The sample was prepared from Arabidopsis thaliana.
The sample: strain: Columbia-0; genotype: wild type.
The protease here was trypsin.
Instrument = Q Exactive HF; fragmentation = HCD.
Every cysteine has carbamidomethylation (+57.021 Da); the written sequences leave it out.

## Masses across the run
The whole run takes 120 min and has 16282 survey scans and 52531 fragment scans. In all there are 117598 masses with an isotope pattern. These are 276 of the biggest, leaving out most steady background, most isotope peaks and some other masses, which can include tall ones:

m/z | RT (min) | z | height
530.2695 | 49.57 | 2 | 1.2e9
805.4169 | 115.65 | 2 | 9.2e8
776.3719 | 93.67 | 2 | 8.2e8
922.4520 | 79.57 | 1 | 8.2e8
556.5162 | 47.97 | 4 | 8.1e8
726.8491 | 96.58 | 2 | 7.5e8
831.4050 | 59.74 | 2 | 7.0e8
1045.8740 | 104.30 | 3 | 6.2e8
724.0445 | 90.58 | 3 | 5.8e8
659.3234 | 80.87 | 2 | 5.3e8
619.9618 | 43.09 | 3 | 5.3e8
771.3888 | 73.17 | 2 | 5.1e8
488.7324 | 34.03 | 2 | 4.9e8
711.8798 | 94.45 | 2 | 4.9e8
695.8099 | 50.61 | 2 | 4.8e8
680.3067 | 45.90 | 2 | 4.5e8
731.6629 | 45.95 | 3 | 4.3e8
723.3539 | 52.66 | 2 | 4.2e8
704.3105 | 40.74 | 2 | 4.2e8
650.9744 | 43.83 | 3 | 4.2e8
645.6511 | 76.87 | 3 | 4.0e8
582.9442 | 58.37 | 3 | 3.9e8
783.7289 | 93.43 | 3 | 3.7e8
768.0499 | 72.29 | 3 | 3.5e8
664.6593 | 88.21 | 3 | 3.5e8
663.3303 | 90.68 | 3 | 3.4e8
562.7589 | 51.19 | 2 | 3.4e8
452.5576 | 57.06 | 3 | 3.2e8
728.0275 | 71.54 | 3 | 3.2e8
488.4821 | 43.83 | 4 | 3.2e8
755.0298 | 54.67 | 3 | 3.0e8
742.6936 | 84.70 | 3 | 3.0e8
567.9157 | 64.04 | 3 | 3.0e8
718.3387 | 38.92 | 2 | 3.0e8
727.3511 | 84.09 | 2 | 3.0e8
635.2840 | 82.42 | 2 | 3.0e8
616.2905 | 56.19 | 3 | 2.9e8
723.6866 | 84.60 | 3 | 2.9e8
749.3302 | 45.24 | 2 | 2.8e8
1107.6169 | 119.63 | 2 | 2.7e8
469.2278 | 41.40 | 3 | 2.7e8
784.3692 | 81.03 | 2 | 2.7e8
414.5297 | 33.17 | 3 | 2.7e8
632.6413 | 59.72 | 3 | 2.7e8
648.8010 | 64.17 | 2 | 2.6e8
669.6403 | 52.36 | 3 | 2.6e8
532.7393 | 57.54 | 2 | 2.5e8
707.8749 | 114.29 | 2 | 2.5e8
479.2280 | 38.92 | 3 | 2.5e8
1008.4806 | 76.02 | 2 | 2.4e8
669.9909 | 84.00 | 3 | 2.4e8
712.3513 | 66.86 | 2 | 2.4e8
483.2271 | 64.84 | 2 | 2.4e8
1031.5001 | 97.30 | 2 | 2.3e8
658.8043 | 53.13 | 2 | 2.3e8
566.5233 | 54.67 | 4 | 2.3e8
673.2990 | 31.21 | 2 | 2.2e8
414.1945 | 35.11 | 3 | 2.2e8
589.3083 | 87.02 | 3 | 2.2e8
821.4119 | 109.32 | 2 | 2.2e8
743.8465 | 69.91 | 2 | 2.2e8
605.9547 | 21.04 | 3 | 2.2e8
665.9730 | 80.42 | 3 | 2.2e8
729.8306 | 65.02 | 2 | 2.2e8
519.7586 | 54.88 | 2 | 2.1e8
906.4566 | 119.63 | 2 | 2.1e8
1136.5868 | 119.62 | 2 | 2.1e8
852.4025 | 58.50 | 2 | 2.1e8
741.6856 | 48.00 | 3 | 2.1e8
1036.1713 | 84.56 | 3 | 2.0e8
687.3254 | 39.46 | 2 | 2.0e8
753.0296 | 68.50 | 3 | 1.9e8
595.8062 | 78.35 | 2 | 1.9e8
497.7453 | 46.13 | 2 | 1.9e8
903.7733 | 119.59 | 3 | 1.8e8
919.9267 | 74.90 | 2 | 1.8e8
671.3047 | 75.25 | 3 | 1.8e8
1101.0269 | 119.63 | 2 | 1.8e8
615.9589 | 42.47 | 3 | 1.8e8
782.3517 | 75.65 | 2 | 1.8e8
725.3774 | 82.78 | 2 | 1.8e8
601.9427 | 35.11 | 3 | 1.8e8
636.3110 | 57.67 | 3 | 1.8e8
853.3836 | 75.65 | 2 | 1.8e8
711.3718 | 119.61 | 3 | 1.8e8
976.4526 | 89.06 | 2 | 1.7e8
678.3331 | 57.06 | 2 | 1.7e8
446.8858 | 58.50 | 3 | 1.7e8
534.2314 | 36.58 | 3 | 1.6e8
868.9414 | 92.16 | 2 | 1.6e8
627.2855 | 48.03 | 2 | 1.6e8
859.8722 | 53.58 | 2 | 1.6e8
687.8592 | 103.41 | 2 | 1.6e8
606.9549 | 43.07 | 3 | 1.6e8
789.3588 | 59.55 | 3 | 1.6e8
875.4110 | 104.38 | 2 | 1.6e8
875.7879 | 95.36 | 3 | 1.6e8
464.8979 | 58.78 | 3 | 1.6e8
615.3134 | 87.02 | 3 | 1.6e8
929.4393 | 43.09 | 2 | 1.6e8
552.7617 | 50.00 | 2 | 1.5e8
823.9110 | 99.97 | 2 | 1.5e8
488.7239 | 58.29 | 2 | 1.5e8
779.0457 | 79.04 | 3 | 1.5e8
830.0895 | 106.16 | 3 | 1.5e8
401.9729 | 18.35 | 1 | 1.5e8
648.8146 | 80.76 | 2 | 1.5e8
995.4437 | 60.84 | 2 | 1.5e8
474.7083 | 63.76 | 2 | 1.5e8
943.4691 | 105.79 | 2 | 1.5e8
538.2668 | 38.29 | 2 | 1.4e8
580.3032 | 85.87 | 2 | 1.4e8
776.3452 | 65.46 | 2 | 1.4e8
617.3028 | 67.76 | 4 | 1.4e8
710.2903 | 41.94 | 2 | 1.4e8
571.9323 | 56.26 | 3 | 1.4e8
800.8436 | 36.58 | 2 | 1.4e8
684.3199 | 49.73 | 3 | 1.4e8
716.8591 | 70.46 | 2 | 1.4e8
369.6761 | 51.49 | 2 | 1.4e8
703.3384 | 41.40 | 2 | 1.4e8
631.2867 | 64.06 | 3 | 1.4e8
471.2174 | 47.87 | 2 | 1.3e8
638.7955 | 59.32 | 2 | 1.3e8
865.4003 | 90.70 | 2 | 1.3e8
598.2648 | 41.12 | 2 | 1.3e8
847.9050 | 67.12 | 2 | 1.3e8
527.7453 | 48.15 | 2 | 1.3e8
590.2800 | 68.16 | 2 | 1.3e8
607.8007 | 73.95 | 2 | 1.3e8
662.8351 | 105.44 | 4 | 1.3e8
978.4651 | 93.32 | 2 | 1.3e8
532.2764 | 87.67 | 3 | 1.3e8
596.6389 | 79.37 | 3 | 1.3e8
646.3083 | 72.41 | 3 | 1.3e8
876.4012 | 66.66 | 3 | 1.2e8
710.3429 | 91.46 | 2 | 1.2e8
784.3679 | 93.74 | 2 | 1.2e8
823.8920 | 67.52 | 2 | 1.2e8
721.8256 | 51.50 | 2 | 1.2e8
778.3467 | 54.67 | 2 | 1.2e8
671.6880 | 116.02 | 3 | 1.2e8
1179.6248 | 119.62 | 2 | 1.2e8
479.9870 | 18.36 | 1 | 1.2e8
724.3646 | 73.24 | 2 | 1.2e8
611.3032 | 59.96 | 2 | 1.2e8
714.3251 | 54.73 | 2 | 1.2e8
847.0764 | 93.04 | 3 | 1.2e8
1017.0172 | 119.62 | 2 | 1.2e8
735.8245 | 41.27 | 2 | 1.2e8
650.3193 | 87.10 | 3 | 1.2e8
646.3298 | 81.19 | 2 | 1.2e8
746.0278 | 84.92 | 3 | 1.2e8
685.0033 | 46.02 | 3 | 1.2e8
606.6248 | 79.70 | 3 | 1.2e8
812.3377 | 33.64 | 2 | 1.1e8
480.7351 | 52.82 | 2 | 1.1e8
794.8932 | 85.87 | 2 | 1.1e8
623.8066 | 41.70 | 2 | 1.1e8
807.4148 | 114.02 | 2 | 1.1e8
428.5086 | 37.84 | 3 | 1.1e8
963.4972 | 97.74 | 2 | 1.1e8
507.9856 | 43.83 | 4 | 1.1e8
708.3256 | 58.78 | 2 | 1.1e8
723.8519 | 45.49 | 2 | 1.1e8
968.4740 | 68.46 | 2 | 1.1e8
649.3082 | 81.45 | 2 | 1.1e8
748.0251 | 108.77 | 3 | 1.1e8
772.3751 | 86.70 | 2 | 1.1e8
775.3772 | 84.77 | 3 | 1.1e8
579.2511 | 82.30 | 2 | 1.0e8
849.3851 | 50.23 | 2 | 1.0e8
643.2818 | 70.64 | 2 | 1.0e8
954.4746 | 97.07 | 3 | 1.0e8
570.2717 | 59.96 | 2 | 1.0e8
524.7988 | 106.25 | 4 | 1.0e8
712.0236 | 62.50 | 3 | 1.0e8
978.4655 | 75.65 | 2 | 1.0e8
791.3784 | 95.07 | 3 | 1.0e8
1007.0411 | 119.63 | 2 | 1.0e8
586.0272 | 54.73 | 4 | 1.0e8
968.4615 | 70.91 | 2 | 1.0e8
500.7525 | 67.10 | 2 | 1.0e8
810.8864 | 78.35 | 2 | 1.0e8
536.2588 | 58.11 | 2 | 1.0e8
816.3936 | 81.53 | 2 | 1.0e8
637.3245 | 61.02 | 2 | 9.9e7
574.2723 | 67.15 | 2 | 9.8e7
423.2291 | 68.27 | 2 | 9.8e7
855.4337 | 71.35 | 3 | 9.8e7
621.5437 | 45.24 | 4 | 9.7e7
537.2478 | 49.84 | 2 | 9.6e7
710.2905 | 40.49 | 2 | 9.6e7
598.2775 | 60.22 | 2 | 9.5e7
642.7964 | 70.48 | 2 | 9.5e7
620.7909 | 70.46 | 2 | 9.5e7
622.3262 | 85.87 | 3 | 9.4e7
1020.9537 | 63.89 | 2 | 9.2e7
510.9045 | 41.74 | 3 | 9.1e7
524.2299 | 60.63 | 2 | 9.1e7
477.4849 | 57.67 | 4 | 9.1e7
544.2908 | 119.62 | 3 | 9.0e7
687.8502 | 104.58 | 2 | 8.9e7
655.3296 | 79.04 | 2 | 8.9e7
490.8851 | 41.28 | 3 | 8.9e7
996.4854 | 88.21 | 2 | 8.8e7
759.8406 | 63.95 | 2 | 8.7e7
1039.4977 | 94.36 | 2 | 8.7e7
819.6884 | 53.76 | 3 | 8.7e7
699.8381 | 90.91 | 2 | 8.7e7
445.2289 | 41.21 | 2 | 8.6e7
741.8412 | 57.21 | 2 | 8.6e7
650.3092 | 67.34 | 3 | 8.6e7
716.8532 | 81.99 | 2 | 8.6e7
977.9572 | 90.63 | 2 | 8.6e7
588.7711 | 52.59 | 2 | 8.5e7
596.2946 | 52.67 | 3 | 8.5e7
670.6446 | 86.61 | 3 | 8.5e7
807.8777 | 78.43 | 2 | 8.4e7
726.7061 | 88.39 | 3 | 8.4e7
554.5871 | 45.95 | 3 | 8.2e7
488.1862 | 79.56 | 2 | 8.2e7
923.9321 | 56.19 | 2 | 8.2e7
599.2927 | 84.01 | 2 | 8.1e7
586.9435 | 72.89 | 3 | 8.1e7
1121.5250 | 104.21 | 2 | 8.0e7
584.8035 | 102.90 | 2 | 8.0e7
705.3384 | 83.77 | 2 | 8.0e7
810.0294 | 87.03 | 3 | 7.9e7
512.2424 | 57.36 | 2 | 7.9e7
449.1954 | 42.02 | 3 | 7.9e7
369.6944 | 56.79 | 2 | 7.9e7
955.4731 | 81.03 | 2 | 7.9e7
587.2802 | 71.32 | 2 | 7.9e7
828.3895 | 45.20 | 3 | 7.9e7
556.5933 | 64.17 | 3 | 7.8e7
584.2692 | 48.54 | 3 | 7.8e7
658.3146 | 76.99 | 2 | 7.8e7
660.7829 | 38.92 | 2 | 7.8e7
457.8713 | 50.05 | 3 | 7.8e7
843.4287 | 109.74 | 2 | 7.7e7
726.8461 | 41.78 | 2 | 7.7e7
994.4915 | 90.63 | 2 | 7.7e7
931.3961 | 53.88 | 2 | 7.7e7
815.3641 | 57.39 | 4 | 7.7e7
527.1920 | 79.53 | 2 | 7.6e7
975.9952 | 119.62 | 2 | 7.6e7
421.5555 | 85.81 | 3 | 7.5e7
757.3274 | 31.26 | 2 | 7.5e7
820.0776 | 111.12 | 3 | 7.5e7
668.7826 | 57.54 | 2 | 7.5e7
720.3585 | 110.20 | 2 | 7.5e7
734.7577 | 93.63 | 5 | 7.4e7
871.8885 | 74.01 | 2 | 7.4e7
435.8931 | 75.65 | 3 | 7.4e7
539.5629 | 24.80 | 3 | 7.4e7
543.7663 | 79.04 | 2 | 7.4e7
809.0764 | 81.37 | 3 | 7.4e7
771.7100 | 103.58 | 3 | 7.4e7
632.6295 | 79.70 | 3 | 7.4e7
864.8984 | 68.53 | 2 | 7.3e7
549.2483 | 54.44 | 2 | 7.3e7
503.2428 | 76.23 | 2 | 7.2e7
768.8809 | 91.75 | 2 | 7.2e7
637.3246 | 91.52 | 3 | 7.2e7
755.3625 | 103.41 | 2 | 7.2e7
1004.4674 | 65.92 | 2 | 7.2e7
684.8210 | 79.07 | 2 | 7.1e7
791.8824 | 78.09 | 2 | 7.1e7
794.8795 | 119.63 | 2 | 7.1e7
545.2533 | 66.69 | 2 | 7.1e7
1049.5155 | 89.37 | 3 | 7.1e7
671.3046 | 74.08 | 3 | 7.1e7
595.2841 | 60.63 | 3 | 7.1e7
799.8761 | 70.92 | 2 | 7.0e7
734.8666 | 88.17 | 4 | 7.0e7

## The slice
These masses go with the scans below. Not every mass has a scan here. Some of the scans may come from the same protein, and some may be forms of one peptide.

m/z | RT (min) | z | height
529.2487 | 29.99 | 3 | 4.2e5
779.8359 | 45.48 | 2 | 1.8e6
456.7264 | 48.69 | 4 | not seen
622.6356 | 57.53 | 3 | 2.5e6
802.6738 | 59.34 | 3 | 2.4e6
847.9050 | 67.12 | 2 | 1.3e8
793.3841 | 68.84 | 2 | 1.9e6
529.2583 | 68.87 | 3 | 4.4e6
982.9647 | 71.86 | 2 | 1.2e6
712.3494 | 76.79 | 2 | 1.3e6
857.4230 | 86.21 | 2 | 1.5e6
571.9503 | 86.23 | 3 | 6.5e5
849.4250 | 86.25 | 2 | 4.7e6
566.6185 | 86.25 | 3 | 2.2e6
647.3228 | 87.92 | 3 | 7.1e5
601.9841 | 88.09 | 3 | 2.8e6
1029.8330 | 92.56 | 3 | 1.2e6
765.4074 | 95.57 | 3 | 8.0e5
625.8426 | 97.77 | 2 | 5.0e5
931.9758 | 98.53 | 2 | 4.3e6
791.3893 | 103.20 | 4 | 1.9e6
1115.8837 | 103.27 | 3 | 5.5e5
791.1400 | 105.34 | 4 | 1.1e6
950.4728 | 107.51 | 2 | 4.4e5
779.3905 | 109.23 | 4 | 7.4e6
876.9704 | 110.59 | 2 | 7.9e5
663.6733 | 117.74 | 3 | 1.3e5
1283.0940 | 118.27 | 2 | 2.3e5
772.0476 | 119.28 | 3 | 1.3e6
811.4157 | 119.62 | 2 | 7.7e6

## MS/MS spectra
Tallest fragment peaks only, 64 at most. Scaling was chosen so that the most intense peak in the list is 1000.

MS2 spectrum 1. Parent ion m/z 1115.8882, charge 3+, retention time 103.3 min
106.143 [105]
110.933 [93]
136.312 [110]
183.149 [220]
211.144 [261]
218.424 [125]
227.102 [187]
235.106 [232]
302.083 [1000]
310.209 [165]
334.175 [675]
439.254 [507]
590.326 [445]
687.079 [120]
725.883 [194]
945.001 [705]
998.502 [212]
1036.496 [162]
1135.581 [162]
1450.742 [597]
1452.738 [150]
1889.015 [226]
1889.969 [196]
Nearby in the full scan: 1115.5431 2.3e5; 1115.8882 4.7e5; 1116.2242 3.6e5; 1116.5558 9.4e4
Candidate: no peptide assigned

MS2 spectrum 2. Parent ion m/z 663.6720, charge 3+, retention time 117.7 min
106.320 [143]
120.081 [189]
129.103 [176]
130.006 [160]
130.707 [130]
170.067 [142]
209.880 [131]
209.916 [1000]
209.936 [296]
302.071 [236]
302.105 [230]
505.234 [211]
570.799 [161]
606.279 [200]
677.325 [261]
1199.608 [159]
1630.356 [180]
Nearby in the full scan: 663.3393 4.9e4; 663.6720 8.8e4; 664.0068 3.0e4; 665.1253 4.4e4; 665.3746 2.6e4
Candidate: SLDFHPLEFLLATGSADR (0.60)
Peak identities: y5 = 505.234, y6 = 606.279, y7 = 677.325, b10 = 1199.608, immonium F = 120.081

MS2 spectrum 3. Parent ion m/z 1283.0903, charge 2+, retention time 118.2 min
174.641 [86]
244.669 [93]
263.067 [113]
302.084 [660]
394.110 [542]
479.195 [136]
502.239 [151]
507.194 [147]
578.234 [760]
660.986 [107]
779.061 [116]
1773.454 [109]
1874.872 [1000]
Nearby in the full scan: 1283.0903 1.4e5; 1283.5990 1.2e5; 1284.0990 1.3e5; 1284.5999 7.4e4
Candidate: M[+15.9949]DMIAIPDFAAGAMENYGLVTYR (0.50) or MDM[+15.9949]IAIPDFAAGAMENYGLVTYR (0.10)
Peak identities (top candidate): y17 = 1874.872, b2 = 263.067, b3 = 394.110, b4 = 507.194, b5 = 578.234, a4 = 479.195

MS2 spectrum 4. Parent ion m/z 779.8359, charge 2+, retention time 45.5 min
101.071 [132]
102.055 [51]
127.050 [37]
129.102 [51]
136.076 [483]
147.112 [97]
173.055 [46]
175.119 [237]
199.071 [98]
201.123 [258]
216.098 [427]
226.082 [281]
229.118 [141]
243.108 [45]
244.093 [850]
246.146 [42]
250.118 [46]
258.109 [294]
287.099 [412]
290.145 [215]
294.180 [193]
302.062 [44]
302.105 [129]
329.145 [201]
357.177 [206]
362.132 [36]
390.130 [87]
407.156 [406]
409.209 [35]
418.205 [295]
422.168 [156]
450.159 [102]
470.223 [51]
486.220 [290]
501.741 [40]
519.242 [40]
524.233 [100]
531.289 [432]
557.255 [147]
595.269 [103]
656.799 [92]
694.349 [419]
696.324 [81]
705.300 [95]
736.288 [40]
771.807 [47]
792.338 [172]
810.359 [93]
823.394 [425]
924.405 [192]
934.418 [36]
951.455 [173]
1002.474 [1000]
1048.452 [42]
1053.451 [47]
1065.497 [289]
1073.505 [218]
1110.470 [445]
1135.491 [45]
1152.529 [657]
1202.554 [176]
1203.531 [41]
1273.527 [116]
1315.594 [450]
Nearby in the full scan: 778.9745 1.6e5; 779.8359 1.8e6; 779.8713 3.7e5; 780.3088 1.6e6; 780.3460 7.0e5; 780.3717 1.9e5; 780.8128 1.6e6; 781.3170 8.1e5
Candidate: NEYSNQEYLQDR (0.90)
Peak identities: y1 = 175.119, y2 = 290.145, y3 = 418.205, y4 = 531.289, y5 = 694.349, y6 = 823.394, y7 = 951.455, y8 = 1065.497, y9 = 1152.529, y10 = 1315.594, b2 = 244.093, b3 = 407.156, b6 = 736.288, b2-H2O = 226.082, b3-NH3 = 390.130, a2 = 216.098, internal NQ = 243.108, internal QE = 258.109, internal LQD = 357.177, immonium Q = 101.071, immonium E = 102.055, immonium Y = 136.076

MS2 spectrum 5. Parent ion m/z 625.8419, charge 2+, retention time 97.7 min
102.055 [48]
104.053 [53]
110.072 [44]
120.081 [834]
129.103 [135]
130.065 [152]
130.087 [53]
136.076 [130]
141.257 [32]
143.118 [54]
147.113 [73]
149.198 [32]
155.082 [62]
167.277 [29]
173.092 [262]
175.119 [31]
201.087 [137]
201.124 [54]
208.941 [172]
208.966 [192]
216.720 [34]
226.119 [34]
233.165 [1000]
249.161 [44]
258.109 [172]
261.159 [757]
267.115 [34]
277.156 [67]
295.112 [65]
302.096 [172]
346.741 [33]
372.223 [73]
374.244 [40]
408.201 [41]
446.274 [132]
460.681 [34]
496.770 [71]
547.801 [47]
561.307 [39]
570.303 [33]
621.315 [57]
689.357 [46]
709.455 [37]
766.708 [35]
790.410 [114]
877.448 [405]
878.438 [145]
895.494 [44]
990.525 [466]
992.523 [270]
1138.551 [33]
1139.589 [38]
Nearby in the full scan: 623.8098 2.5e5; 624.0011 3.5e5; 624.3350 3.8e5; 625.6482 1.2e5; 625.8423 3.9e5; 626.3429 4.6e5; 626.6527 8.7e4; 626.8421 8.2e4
Candidate: LFLSTQDWLK (0.99)
Peak identities: y1 = 147.113, y3 = 446.274, y4 = 561.307, y5 = 689.357, y6 = 790.410, y7 = 877.448, y8 = 990.525, b2 = 261.159, b3 = 374.244, y1-H2O = 129.103, y1-NH3 = 130.087, a2 = 233.165, internal LS = 201.124, immonium F = 120.081

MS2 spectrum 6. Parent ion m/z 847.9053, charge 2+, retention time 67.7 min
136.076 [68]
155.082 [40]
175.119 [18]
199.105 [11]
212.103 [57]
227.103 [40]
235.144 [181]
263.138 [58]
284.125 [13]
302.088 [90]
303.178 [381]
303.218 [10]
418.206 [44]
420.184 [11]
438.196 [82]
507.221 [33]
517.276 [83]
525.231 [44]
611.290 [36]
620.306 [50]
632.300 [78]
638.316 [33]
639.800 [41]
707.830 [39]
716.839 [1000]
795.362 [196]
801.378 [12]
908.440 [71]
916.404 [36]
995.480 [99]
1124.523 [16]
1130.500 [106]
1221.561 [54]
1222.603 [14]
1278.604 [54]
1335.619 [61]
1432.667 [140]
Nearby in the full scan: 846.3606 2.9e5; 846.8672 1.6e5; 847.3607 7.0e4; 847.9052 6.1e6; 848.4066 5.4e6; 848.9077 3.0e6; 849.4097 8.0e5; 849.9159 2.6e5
Candidate: YVPGGPESIYDVDQR (0.99)
Peak identities: y1 = 175.119, y2 = 303.178, y3 = 418.206, y4 = 517.276, y5 = 632.300, y6 = 795.362, y7 = 908.440, y8 = 995.480, y9 = 1124.523, y10 = 1221.561, y10²⁺ = 611.290, y11 = 1278.604, y11²⁺ = 639.800, y12 = 1335.619, y13 = 1432.667, y13²⁺ = 716.839, b2 = 263.138, y13-H2O²⁺ = 707.830, a2 = 235.144, internal PG = 155.082, internal PGG = 212.103, internal PE = 227.103, internal GPE = 284.125, internal PGGPE = 438.196, internal PGGPES = 525.231, immonium Y = 136.076

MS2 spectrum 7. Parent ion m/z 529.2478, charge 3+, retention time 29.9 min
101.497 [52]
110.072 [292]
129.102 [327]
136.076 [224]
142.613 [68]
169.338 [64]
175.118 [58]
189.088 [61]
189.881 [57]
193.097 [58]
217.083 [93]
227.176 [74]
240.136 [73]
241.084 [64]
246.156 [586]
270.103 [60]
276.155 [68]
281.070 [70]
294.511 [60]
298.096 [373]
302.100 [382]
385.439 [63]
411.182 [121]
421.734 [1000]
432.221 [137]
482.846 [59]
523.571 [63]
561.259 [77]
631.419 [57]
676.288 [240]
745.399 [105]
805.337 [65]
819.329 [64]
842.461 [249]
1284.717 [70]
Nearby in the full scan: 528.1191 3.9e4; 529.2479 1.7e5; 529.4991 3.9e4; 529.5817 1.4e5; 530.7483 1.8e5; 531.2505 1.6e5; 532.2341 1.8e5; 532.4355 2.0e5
Candidate: CHLLEKEDEADAR (0.99)
Peak identities: y1 = 175.118, y2 = 246.156, y4 = 432.221, y5 = 561.259, y6 = 676.288, y7 = 805.337, b2 = 298.096, b3 = 411.182, a2 = 270.103, parent-NH3³⁺ = 523.571, immonium H = 110.072

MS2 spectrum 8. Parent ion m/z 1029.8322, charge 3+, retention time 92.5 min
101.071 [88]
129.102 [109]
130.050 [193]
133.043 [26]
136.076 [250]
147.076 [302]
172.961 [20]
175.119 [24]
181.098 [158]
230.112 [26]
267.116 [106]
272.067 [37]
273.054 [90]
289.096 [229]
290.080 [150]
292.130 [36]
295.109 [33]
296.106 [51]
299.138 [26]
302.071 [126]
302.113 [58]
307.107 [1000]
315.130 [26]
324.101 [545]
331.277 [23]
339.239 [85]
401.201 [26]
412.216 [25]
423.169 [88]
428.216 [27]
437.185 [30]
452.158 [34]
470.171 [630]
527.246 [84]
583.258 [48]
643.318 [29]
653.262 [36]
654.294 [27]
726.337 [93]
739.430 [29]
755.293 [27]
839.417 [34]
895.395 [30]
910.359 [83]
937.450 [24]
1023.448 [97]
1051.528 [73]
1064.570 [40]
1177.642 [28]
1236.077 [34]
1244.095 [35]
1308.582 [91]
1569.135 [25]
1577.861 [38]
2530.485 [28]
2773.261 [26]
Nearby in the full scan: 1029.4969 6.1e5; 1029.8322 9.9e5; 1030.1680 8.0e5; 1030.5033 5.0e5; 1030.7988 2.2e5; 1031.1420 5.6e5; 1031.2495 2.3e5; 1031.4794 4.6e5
Candidate: MYQTEQELGTEIKP[+15.9949]IPSNIDQAIYCQ via the M+2 peak (0.85)
Peak identities: y1 = 147.076, y2 = 307.107, y3 = 470.171, y4 = 583.258, y5 = 654.294, y11 = 1308.582, b2 = 295.109, b3 = 423.169, b5 = 653.262, b7 = 910.359, b8 = 1023.448, y1-NH3 = 130.050, y2-H2O = 289.096, y2-NH3 = 290.080, y3-H2O = 452.158, a2 = 267.116, internal QT = 230.112, internal YQ = 292.130, internal YC-CO = 296.106, internal DQA = 315.130, internal YC = 324.101, internal ELGT = 401.201, internal IPSN = 412.216, internal QELG = 428.216, internal IYC = 437.185, internal PSNID = 527.246, immonium Q = 101.071, immonium C(cam) = 133.043, immonium Y = 136.076

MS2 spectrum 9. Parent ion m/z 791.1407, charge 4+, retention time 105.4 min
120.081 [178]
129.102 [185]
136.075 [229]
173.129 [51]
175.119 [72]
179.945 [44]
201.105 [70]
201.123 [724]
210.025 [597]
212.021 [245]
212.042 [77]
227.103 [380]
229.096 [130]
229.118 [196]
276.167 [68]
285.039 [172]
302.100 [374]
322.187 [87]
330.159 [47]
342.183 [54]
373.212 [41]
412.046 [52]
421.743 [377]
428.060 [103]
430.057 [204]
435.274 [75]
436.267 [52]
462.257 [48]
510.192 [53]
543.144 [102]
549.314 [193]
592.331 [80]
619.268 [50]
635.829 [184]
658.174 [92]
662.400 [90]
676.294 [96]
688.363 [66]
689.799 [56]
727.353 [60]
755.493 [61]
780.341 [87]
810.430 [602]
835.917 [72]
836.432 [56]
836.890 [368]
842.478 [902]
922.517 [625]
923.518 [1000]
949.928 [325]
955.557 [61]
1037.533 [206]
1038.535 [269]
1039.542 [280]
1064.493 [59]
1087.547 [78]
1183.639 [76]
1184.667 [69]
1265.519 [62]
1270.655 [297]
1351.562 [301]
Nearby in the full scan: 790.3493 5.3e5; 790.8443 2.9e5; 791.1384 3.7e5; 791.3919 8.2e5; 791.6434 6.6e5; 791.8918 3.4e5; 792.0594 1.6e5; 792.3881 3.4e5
Candidate: GHEN[+0.9840]ATAENGPWIITLDAPSYLPVMQHAK (0.45) or GHENATAEN[+0.9840]GPWIITLDAPSYLPVMQHAK (0.40)
Peak identities (top candidate): y7 = 810.430, y8 = 923.518, y8²⁺ = 462.257, y11 = 1270.655, y11²⁺ = 635.829, y15²⁺ = 835.917, b5 = 510.192, b12 = 1265.519, b13²⁺ = 689.799, y1-H2O = 129.102, y2-NH3 = 201.123, immonium Y = 136.075

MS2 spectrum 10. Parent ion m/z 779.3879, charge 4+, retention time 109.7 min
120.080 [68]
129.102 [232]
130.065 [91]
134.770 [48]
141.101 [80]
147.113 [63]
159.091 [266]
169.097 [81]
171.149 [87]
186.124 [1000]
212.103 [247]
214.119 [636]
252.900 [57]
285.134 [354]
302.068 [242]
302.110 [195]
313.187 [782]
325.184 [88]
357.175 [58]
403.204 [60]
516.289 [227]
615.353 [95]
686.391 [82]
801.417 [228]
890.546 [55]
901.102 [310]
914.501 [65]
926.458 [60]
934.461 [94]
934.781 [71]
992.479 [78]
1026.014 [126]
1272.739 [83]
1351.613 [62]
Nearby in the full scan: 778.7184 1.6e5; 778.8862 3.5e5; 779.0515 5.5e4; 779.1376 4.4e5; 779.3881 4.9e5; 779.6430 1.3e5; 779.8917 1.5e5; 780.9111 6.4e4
Candidate: KITEFTGTEDEKDFPLWCLDAVLNNR via the M+3 peak (0.90)
Peak identities: y3 = 403.204, y4 = 516.289, y5 = 615.353, y6 = 686.391, y7 = 801.417, y8 = 914.501, b16²⁺ = 926.458, immonium F = 120.080, immonium W = 159.091

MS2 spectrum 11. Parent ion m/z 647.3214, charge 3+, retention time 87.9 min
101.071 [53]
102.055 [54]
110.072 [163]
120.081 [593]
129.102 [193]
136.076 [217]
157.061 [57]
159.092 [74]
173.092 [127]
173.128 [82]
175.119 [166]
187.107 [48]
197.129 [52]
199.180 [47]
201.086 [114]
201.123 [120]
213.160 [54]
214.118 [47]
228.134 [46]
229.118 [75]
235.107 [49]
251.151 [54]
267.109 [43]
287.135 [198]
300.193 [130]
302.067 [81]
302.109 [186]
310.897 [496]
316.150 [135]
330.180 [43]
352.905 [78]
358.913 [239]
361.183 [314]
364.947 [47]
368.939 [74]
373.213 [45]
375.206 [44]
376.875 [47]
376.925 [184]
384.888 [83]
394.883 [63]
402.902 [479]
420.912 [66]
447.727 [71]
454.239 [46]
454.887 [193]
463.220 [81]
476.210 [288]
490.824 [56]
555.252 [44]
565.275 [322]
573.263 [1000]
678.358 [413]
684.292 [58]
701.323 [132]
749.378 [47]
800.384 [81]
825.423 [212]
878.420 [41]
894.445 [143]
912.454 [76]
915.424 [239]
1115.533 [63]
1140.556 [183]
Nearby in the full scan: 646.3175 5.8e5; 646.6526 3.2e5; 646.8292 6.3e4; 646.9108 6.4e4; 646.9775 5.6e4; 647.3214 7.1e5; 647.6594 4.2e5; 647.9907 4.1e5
Candidate: HEGLQIFSIDVQPN[+0.9840]GER (0.99)
Peak identities: y1 = 175.119, y3 = 361.183, y4 = 476.210, y5 = 573.263, y5²⁺ = 287.135, y6 = 701.323, y7 = 800.384, y8 = 915.424, y10 = 1115.533, b2 = 267.109, b5 = 565.275, b6 = 678.358, b7 = 825.423, b8 = 912.454, y5-H2O = 555.252, y6-NH3 = 684.292, b8-H2O = 894.445, b8-H2O²⁺ = 447.727, internal SI-CO = 173.128, internal SI = 201.123, internal VQ = 228.134, internal ID = 229.118, internal FS = 235.107, internal SID = 316.150, internal FSID = 463.220, immonium Q = 101.071, immonium E = 102.055, immonium H = 110.072, immonium F = 120.081

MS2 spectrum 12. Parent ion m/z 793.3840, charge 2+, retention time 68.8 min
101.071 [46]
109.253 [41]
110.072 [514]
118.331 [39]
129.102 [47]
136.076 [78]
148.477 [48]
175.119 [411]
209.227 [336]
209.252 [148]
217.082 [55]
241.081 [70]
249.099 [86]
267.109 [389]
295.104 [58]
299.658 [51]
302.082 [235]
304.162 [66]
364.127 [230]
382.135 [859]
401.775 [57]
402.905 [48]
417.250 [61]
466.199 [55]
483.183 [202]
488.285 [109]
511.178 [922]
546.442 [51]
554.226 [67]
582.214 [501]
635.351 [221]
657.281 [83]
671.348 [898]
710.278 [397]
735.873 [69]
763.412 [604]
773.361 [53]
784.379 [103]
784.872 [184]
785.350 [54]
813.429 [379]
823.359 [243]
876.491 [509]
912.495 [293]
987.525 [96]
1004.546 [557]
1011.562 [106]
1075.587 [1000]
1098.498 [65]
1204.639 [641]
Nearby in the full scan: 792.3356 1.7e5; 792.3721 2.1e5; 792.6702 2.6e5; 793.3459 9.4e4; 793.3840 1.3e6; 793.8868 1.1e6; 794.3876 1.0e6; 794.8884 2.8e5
Candidate: DEHEAQIQFALER (0.99)
Peak identities: y1 = 175.119, y2 = 304.162, y3 = 417.250, y4 = 488.285, y5 = 635.351, y6 = 763.412, y7 = 876.491, y8 = 1004.546, y9 = 1075.587, y10 = 1204.639, y11²⁺ = 671.348, y12²⁺ = 735.873, b3 = 382.135, b4 = 511.178, b5 = 582.214, b6 = 710.278, b7 = 823.359, b9 = 1098.498, y8-NH3 = 987.525, b3-H2O = 364.127, a2 = 217.082, a4 = 483.183, parent-H2O²⁺ = 784.379, parent-NH3²⁺ = 784.872, internal EH-H2O = 249.099, internal EH = 267.109, immonium Q = 101.071, immonium H = 110.072

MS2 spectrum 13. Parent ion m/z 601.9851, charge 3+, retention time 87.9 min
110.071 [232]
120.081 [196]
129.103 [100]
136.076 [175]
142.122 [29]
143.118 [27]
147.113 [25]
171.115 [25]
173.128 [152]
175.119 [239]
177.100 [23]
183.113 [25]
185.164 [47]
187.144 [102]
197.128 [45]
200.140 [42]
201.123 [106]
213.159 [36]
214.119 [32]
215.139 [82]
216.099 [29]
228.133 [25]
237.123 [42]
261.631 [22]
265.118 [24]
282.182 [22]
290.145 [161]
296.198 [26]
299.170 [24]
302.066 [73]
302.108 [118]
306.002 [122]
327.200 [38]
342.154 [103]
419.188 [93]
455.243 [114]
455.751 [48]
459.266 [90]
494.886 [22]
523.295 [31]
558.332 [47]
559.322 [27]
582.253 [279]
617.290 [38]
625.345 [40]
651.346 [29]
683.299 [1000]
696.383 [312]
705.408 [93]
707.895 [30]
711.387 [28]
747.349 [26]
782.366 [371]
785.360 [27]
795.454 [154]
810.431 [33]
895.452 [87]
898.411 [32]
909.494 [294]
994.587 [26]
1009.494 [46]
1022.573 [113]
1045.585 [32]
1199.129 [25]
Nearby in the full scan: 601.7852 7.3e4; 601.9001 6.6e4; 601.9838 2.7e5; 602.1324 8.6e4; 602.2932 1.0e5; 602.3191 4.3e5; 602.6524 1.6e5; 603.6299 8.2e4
Candidate: FGHLGLAVNLVTYEDR (0.99)
Peak identities: y1 = 175.119, y2 = 290.145, y3 = 419.188, y4 = 582.253, y5 = 683.299, y6 = 782.366, y7 = 895.452, y8 = 1009.494, b3 = 342.154, b4 = 455.243, b6 = 625.345, b7 = 696.383, b8 = 795.454, b9 = 909.494, b10 = 1022.573, a2 = 177.100, a10 = 994.587, internal VT-CO = 173.128, internal VT-H2O = 183.113, internal LV-CO = 185.164, internal NL-CO = 200.140, internal VT = 201.123, internal LV = 213.159, internal VN = 214.119, internal NL = 228.133, internal TY-CO = 237.123, internal TY = 265.118, internal VNL = 327.200, immonium H = 110.071, immonium F = 120.081, immonium Y = 136.076

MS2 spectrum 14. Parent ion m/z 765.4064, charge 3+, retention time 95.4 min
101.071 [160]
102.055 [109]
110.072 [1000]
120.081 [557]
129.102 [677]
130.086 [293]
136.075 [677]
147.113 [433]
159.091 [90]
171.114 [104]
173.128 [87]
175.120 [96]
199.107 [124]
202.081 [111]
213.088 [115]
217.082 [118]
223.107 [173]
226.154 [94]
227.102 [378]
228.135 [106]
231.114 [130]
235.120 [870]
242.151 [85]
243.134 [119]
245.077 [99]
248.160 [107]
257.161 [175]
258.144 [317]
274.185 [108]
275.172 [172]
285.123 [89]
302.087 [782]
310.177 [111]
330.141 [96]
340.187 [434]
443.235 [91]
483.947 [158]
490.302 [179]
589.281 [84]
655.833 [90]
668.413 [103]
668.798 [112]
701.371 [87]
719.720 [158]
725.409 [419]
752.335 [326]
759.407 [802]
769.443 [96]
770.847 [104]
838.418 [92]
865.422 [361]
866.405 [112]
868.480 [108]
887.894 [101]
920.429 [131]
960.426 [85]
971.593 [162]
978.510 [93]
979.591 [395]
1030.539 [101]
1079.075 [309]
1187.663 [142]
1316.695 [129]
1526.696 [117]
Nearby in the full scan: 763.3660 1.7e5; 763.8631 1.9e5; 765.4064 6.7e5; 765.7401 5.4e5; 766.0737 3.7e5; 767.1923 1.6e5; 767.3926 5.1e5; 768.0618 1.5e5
Candidate: HPSADMLLLESELDKNLIQK (0.90)
Peak identities: y1 = 147.113, y2 = 275.172, y8 = 971.593, y10 = 1187.663, y11 = 1316.695, y18²⁺ = 1030.539, y19²⁺ = 1079.075, y19³⁺ = 719.720, b2 = 235.120, b7 = 752.335, b8 = 865.422, b9 = 978.510, y1-H2O = 129.102, y1-NH3 = 130.086, y2-H2O = 257.161, y2-NH3 = 258.144, parent-H2O³⁺ = 759.407, immonium Q = 101.071, immonium E = 102.055, immonium H = 110.072

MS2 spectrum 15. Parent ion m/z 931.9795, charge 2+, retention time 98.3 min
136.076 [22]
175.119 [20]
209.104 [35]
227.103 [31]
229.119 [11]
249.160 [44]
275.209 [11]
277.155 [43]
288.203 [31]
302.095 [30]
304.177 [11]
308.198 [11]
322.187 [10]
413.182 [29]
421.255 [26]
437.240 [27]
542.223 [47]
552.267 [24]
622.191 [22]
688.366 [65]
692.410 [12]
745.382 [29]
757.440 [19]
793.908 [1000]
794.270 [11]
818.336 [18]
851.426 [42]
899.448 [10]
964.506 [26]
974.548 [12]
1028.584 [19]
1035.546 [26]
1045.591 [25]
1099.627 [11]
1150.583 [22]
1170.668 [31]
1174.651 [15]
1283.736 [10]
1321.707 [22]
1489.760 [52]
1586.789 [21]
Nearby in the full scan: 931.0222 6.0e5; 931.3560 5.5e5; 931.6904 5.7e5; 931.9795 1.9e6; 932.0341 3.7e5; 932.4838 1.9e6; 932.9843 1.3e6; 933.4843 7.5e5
Candidate: YLPPLEDALYPSSELR (0.99)
Peak identities: y1 = 175.119, y2 = 288.203, y6 = 688.366, y7 = 851.426, y8 = 964.506, y9 = 1035.546, y10 = 1150.583, y13 = 1489.760, y13²⁺ = 745.382, y14 = 1586.789, y14²⁺ = 793.908, b2 = 277.155, b8 = 899.448, a2 = 249.160, internal LPP = 308.198, internal PPLE = 437.240, internal PPLED = 552.267, immonium Y = 136.076

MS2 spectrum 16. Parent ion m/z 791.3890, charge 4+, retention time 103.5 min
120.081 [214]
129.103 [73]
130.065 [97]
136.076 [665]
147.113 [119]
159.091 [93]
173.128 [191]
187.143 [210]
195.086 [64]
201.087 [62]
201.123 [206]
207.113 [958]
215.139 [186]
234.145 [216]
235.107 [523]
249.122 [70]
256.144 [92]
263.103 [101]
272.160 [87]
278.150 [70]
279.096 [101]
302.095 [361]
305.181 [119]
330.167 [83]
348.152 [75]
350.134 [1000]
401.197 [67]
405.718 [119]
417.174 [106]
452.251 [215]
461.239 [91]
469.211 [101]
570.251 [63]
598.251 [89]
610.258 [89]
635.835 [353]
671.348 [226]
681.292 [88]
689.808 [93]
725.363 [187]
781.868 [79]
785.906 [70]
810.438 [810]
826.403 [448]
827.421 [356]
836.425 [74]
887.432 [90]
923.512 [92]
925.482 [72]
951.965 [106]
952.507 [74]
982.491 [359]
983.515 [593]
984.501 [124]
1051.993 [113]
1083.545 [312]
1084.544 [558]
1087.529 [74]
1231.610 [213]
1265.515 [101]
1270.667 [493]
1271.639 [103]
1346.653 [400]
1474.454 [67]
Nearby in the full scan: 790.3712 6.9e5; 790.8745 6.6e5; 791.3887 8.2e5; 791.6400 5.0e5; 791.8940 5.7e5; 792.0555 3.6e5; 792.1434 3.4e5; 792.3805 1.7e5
Candidate: GHENATAEN[+0.9840]GPWIITLDAPSYLPVMQHAK via the M+1 peak (0.90)
Peak identities: y1 = 147.113, y7 = 810.438, y7²⁺ = 405.718, y8 = 923.512, y11 = 1270.667, y11²⁺ = 635.835, y12²⁺ = 671.348, b2 = 195.086, b6 = 610.258, b7 = 681.292, b12 = 1265.515, b13²⁺ = 689.808, y1-H2O = 129.103, y2-NH3 = 201.123, y15-NH3²⁺ = 827.421, internal TLD = 330.167, internal PSYL = 461.239, immonium Y = 136.076, immonium W = 159.091

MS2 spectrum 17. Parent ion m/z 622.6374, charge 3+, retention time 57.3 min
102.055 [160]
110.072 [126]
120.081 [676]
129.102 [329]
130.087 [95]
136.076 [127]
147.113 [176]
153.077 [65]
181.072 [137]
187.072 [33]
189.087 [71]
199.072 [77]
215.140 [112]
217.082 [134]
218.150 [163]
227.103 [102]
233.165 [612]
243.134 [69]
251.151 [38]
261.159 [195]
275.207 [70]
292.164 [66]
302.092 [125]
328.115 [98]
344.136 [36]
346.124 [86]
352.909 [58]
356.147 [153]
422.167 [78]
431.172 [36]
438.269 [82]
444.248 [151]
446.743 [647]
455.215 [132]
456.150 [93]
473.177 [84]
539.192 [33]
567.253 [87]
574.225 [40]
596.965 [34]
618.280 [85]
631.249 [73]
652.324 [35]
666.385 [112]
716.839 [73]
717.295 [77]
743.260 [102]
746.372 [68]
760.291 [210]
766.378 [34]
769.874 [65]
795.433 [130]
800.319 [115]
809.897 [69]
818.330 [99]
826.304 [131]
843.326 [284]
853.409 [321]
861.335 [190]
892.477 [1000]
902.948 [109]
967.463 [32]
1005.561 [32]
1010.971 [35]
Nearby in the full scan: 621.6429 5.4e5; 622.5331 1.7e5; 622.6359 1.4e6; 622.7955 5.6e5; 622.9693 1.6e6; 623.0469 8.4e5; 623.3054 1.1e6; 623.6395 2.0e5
Candidate: [+43.0058]-HYETGETLPEEVYKK (0.90)
Peak identities: y1 = 147.113, y2 = 275.207, y3 = 438.269, y5 = 666.385, y6 = 795.433, y7 = 892.477, y7²⁺ = 446.743, y8 = 1005.561, b1 = 181.072, b2 = 344.136, b3 = 473.177, b4 = 574.225, b5 = 631.249, b6 = 760.291, b7 = 861.335, b7²⁺ = 431.172, y1-H2O = 129.102, y1-NH3 = 130.087, b7-H2O = 843.326, b7-H2O²⁺ = 422.167, a1 = 153.077, internal GE = 187.072, internal TL = 215.140, internal PE = 227.103, internal YK = 292.164, internal PEE = 356.147, internal PEEV = 455.215, internal PEEVY = 618.280, internal PEEVYK = 746.372, immonium E = 102.055, immonium H = 110.072, immonium Y = 136.076

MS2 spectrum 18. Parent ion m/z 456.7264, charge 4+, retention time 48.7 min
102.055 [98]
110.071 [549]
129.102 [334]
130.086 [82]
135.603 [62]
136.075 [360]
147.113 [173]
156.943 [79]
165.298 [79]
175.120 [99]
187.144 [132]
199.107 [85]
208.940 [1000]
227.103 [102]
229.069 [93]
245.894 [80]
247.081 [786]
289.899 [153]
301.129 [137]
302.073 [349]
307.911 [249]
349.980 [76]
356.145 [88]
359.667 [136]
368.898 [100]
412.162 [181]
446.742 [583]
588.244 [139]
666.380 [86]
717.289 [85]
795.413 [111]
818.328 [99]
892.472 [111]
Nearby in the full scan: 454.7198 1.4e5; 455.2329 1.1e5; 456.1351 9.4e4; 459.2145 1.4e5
Candidate: HYETGETLPEEVYKK via the M+1 peak (0.99)
Peak identities: y1 = 147.113, y5 = 666.380, y6 = 795.413, y7 = 892.472, y7²⁺ = 446.742, b2 = 301.129, b5 = 588.244, b6 = 717.289, b7 = 818.328, y1-H2O = 129.102, y1-NH3 = 130.086, b3-H2O = 412.162, internal PEE = 356.145, immonium E = 102.055, immonium H = 110.071, immonium Y = 136.075

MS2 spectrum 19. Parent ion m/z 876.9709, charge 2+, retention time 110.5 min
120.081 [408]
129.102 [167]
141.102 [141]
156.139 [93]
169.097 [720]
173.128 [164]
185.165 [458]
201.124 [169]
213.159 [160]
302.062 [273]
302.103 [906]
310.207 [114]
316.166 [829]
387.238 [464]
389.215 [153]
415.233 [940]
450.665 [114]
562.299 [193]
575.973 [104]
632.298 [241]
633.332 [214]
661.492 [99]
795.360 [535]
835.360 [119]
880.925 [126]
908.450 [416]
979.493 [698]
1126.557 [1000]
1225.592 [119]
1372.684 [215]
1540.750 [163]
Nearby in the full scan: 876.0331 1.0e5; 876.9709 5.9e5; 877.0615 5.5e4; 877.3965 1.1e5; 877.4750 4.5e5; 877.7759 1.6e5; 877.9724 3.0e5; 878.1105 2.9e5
Candidate: VLPAFVFALYNENQK (0.99)
Peak identities: y3 = 389.215, y5 = 632.298, y6 = 795.360, y7 = 908.450, y8 = 979.493, y9 = 1126.557, y11 = 1372.684, y13 = 1540.750, b2 = 213.159, b3 = 310.207, y1-H2O = 129.102, a2 = 185.165, internal PA-CO = 141.102, internal PA = 169.097, internal PAF = 316.166, internal PAFV = 415.233, internal PAFVF = 562.299, immonium F = 120.081

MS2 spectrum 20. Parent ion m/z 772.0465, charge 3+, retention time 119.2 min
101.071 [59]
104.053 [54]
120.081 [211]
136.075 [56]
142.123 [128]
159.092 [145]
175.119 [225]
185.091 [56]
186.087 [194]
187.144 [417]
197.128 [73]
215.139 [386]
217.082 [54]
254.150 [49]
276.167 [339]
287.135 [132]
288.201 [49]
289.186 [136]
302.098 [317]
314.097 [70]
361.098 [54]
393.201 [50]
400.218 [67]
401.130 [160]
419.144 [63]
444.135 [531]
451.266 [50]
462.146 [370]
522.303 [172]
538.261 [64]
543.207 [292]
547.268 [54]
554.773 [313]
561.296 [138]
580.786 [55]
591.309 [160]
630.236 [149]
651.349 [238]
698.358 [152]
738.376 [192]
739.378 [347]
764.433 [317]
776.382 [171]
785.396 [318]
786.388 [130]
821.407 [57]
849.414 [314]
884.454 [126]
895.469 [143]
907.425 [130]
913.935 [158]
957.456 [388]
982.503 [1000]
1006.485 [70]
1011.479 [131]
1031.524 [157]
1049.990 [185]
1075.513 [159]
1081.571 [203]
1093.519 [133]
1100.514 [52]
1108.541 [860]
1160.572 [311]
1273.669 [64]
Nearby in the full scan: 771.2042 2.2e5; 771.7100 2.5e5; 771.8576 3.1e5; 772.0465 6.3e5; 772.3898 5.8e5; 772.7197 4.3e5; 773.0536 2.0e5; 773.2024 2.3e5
Candidate: KEELFEMVSIPSWFTVDTR (0.90)
Peak identities: y1 = 175.119, y2 = 276.167, y5 = 591.309, y6 = 738.376, y8 = 1011.479, y9 = 1108.541, y9²⁺ = 554.773, b6 = 776.382, b7 = 907.425, b8 = 1006.485, b9 = 1093.519, b9²⁺ = 547.268, b3-H2O²⁺ = 185.091, b9-H2O = 1075.513, b9-H2O²⁺ = 538.261, immonium M = 104.053, immonium F = 120.081, immonium W = 159.092
Further peaks fit a co-eluting peptide: LTGQSEGYGFIEFVSHSVAER (3+, m/z 771.71): b2 = 215.139, b4 = 400.218, y5 = 561.296, y6 = 698.358, y8 = 884.454, y9 = 1031.524, y10 = 1160.572

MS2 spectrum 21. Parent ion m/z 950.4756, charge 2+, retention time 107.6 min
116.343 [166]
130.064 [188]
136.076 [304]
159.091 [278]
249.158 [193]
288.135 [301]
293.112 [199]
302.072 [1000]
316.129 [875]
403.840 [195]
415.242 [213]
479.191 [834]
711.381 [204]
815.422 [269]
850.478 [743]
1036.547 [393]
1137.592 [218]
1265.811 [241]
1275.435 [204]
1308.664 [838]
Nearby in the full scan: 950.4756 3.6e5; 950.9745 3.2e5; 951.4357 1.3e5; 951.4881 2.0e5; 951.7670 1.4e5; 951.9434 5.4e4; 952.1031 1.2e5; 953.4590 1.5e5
Candidate: WEYIGNTWGSGFLITR (0.90)
Peak identities: y8 = 850.478, y9 = 1036.547, y10 = 1137.592, y12 = 1308.664, y13²⁺ = 711.381, b2 = 316.129, b3 = 479.191, a2 = 288.135, internal EY = 293.112, immonium Y = 136.076, immonium W = 159.091

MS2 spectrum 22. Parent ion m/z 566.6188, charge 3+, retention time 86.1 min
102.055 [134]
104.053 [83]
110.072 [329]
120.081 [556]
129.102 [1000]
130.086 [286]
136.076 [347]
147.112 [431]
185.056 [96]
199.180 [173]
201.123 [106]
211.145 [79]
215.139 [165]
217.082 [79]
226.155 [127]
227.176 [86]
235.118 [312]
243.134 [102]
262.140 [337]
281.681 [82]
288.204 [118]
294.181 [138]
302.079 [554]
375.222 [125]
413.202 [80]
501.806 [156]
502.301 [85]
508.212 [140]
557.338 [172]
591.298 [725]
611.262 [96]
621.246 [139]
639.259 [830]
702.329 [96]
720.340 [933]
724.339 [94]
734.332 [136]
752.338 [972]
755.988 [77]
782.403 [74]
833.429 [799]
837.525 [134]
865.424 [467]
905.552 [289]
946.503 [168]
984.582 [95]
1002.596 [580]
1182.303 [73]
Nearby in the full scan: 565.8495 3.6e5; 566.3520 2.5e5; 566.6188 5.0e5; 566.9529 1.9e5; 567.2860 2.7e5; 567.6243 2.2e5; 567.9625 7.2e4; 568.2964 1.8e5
Relative to scan 14, the neutral mass is about 596.36 Da lighter. The peaks in common include scan 14's b2, b7, b8 and y1. Shifted by that mass: scan 14's y8 to 375.222 (y3 here), y10 to 591.298 (y5 here), y11 to 720.340 (y6 here).
Candidate: HPSADMLLLESELDK (0.99)
Peak identities: y1 = 147.112, y2 = 262.140, y3 = 375.222, y5 = 591.298, y6 = 720.340, y7 = 833.429, y8 = 946.503, b2 = 235.118, b5 = 508.212, b6 = 639.259, b7 = 752.338, b8 = 865.424, y1-H2O = 129.102, y1-NH3 = 130.086, y6-H2O = 702.329, b6-H2O = 621.246, b7-H2O = 734.332, a6 = 611.262, a7 = 724.339, internal LL-CO = 199.180, internal LE-CO = 215.139, internal ES = 217.082, internal LL = 227.176, internal LE = 243.134, immonium E = 102.055, immonium M = 104.053, immonium H = 110.072

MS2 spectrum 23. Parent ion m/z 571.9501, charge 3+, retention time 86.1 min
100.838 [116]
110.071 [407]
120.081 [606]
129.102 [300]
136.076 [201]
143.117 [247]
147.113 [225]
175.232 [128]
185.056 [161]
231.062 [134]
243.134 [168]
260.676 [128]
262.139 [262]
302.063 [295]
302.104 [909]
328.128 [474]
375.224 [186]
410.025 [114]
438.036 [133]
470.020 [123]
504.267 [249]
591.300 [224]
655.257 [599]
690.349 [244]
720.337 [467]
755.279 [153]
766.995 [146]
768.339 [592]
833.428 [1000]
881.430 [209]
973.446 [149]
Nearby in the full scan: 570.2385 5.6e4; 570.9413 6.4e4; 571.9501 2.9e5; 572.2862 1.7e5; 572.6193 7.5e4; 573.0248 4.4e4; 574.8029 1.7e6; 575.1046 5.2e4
Compared with scan 22, this peptide measures about 15.99 Da heavier. The peaks in common include scan 22's y1, y2, y3, y5, y6 and y7. Shifted by that mass: that scan's b6 to 655.257, b7 to 768.339, b8 to 881.430.
Candidate: HPSADM[+15.9949]LLLESELDK (0.99)
Peak identities: y1 = 147.113, y2 = 262.139, y3 = 375.224, y4 = 504.267, y5 = 591.300, y6 = 720.337, y7 = 833.428, b6 = 655.257, b6²⁺ = 328.128, b7 = 768.339, b8 = 881.430, y1-H2O = 129.102, internal LE = 243.134, immonium H = 110.071

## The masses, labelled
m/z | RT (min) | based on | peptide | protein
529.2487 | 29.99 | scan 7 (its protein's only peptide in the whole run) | CHLLEKEDEADAR | SMC5 (rests on one peptide)
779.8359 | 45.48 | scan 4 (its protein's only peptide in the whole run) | NEYSNQEYLQDR | Protein arginine N-methyltransferase 2 (Q2V2U9) (rests on one peptide)
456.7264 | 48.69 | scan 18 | HYETGETLPEEVYKK via the M+1 peak | OOP
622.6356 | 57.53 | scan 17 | [+43.0058]-HYETGETLPEEVYKK | OOP
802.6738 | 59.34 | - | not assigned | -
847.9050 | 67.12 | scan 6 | YVPGGPESIYDVDQR | OOP
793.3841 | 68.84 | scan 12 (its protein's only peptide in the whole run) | DEHEAQIQFALER | At2g40280 (or a close relative) (rests on one peptide)
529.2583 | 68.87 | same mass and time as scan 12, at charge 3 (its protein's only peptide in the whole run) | DEHEAQIQFALER | At2g40280 (or a close relative) (rests on one peptide)
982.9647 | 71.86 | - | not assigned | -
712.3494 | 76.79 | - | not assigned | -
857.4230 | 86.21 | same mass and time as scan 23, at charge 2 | HPSADM[+15.9949]LLLESELDK | At5g51830
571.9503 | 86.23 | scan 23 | HPSADM[+15.9949]LLLESELDK | At5g51830
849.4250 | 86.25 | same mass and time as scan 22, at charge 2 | HPSADMLLLESELDK | At5g51830
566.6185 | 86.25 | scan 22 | HPSADMLLLESELDK | At5g51830
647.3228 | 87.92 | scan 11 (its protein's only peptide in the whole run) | HEGLQIFSIDVQPN[+0.9840]GER | HIRA (rests on one peptide)
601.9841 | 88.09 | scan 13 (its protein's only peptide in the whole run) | FGHLGLAVNLVTYEDR | RH12 (or a close relative) (rests on one peptide)
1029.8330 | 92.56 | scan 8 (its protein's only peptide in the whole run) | MYQTEQELGTEIKP[+15.9949]IPSNIDQAIYCQ via the M+2 peak | RH12 (rests on one peptide)
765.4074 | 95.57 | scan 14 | HPSADMLLLESELDKNLIQK | At5g51830
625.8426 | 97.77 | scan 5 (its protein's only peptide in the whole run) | LFLSTQDWLK | F9F8.12 (rests on one peptide)
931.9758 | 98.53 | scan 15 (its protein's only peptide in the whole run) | YLPPLEDALYPSSELR | At1g71790 (rests on one peptide)
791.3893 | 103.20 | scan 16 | GHENATAEN[+0.9840]GPWIITLDAPSYLPVMQHAK via the M+1 peak | OOP
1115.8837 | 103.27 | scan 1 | not assigned | -
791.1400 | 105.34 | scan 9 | GHEN[+0.9840]ATAENGPWIITLDAPSYLPVMQHAK (site uncertain) | OOP
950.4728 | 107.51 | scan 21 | WEYIGNTWGSGFLITR | APM1
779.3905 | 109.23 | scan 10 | KITEFTGTEDEKDFPLWCLDAVLNNR via the M+3 peak | hypothetical protein (A0A384LLQ1)
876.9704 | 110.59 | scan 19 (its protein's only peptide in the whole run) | VLPAFVFALYNENQK | glucan endo-1,3-beta-D-glucosidase (Q8LB06) (rests on one peptide)
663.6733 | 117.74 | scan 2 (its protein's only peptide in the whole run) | SLDFHPLEFLLATGSADR (uncertain) | KTN80.2 (or a close relative), if the peptide is right (rests on one peptide)
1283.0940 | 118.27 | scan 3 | M[+15.9949]DMIAIPDFAAGAMENYGLVTYR (only a guess) | APM1, if the peptide is right
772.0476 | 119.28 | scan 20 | KEELFEMVSIPSWFTVDTR | hypothetical protein (A0A384LLQ1)
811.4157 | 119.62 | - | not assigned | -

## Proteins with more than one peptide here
- Scans 6, 9, 16, 17 and 18: 3 peptides of Organellar oligopeptidase A, chloroplastic/mitochondrial (OOP, Q94AM1). These scans cover residues 300-328, 623-637 and 667-681 of its 791 residues.
- Scans 8 and 13: 2 peptides of DEAD-box ATP-dependent RNA helicase 12 (RH12, Q9M2E0). These scans cover residues 455-470 and 473-498 of its 498 residues. 1 of the peptides could also come from a close relative.
- Scans 10 and 20: 2 peptides of hypothetical protein (AXX17_At3g04570, A0A384LLQ1). These scans cover residues 460-478 and 596-621 of its 753 residues.
- Scans 14, 22 and 23: 2 peptides of Probable fructokinase-7 (At5g51830, Q9FLH8). These scans cover residues 128-147 of its 343 residues.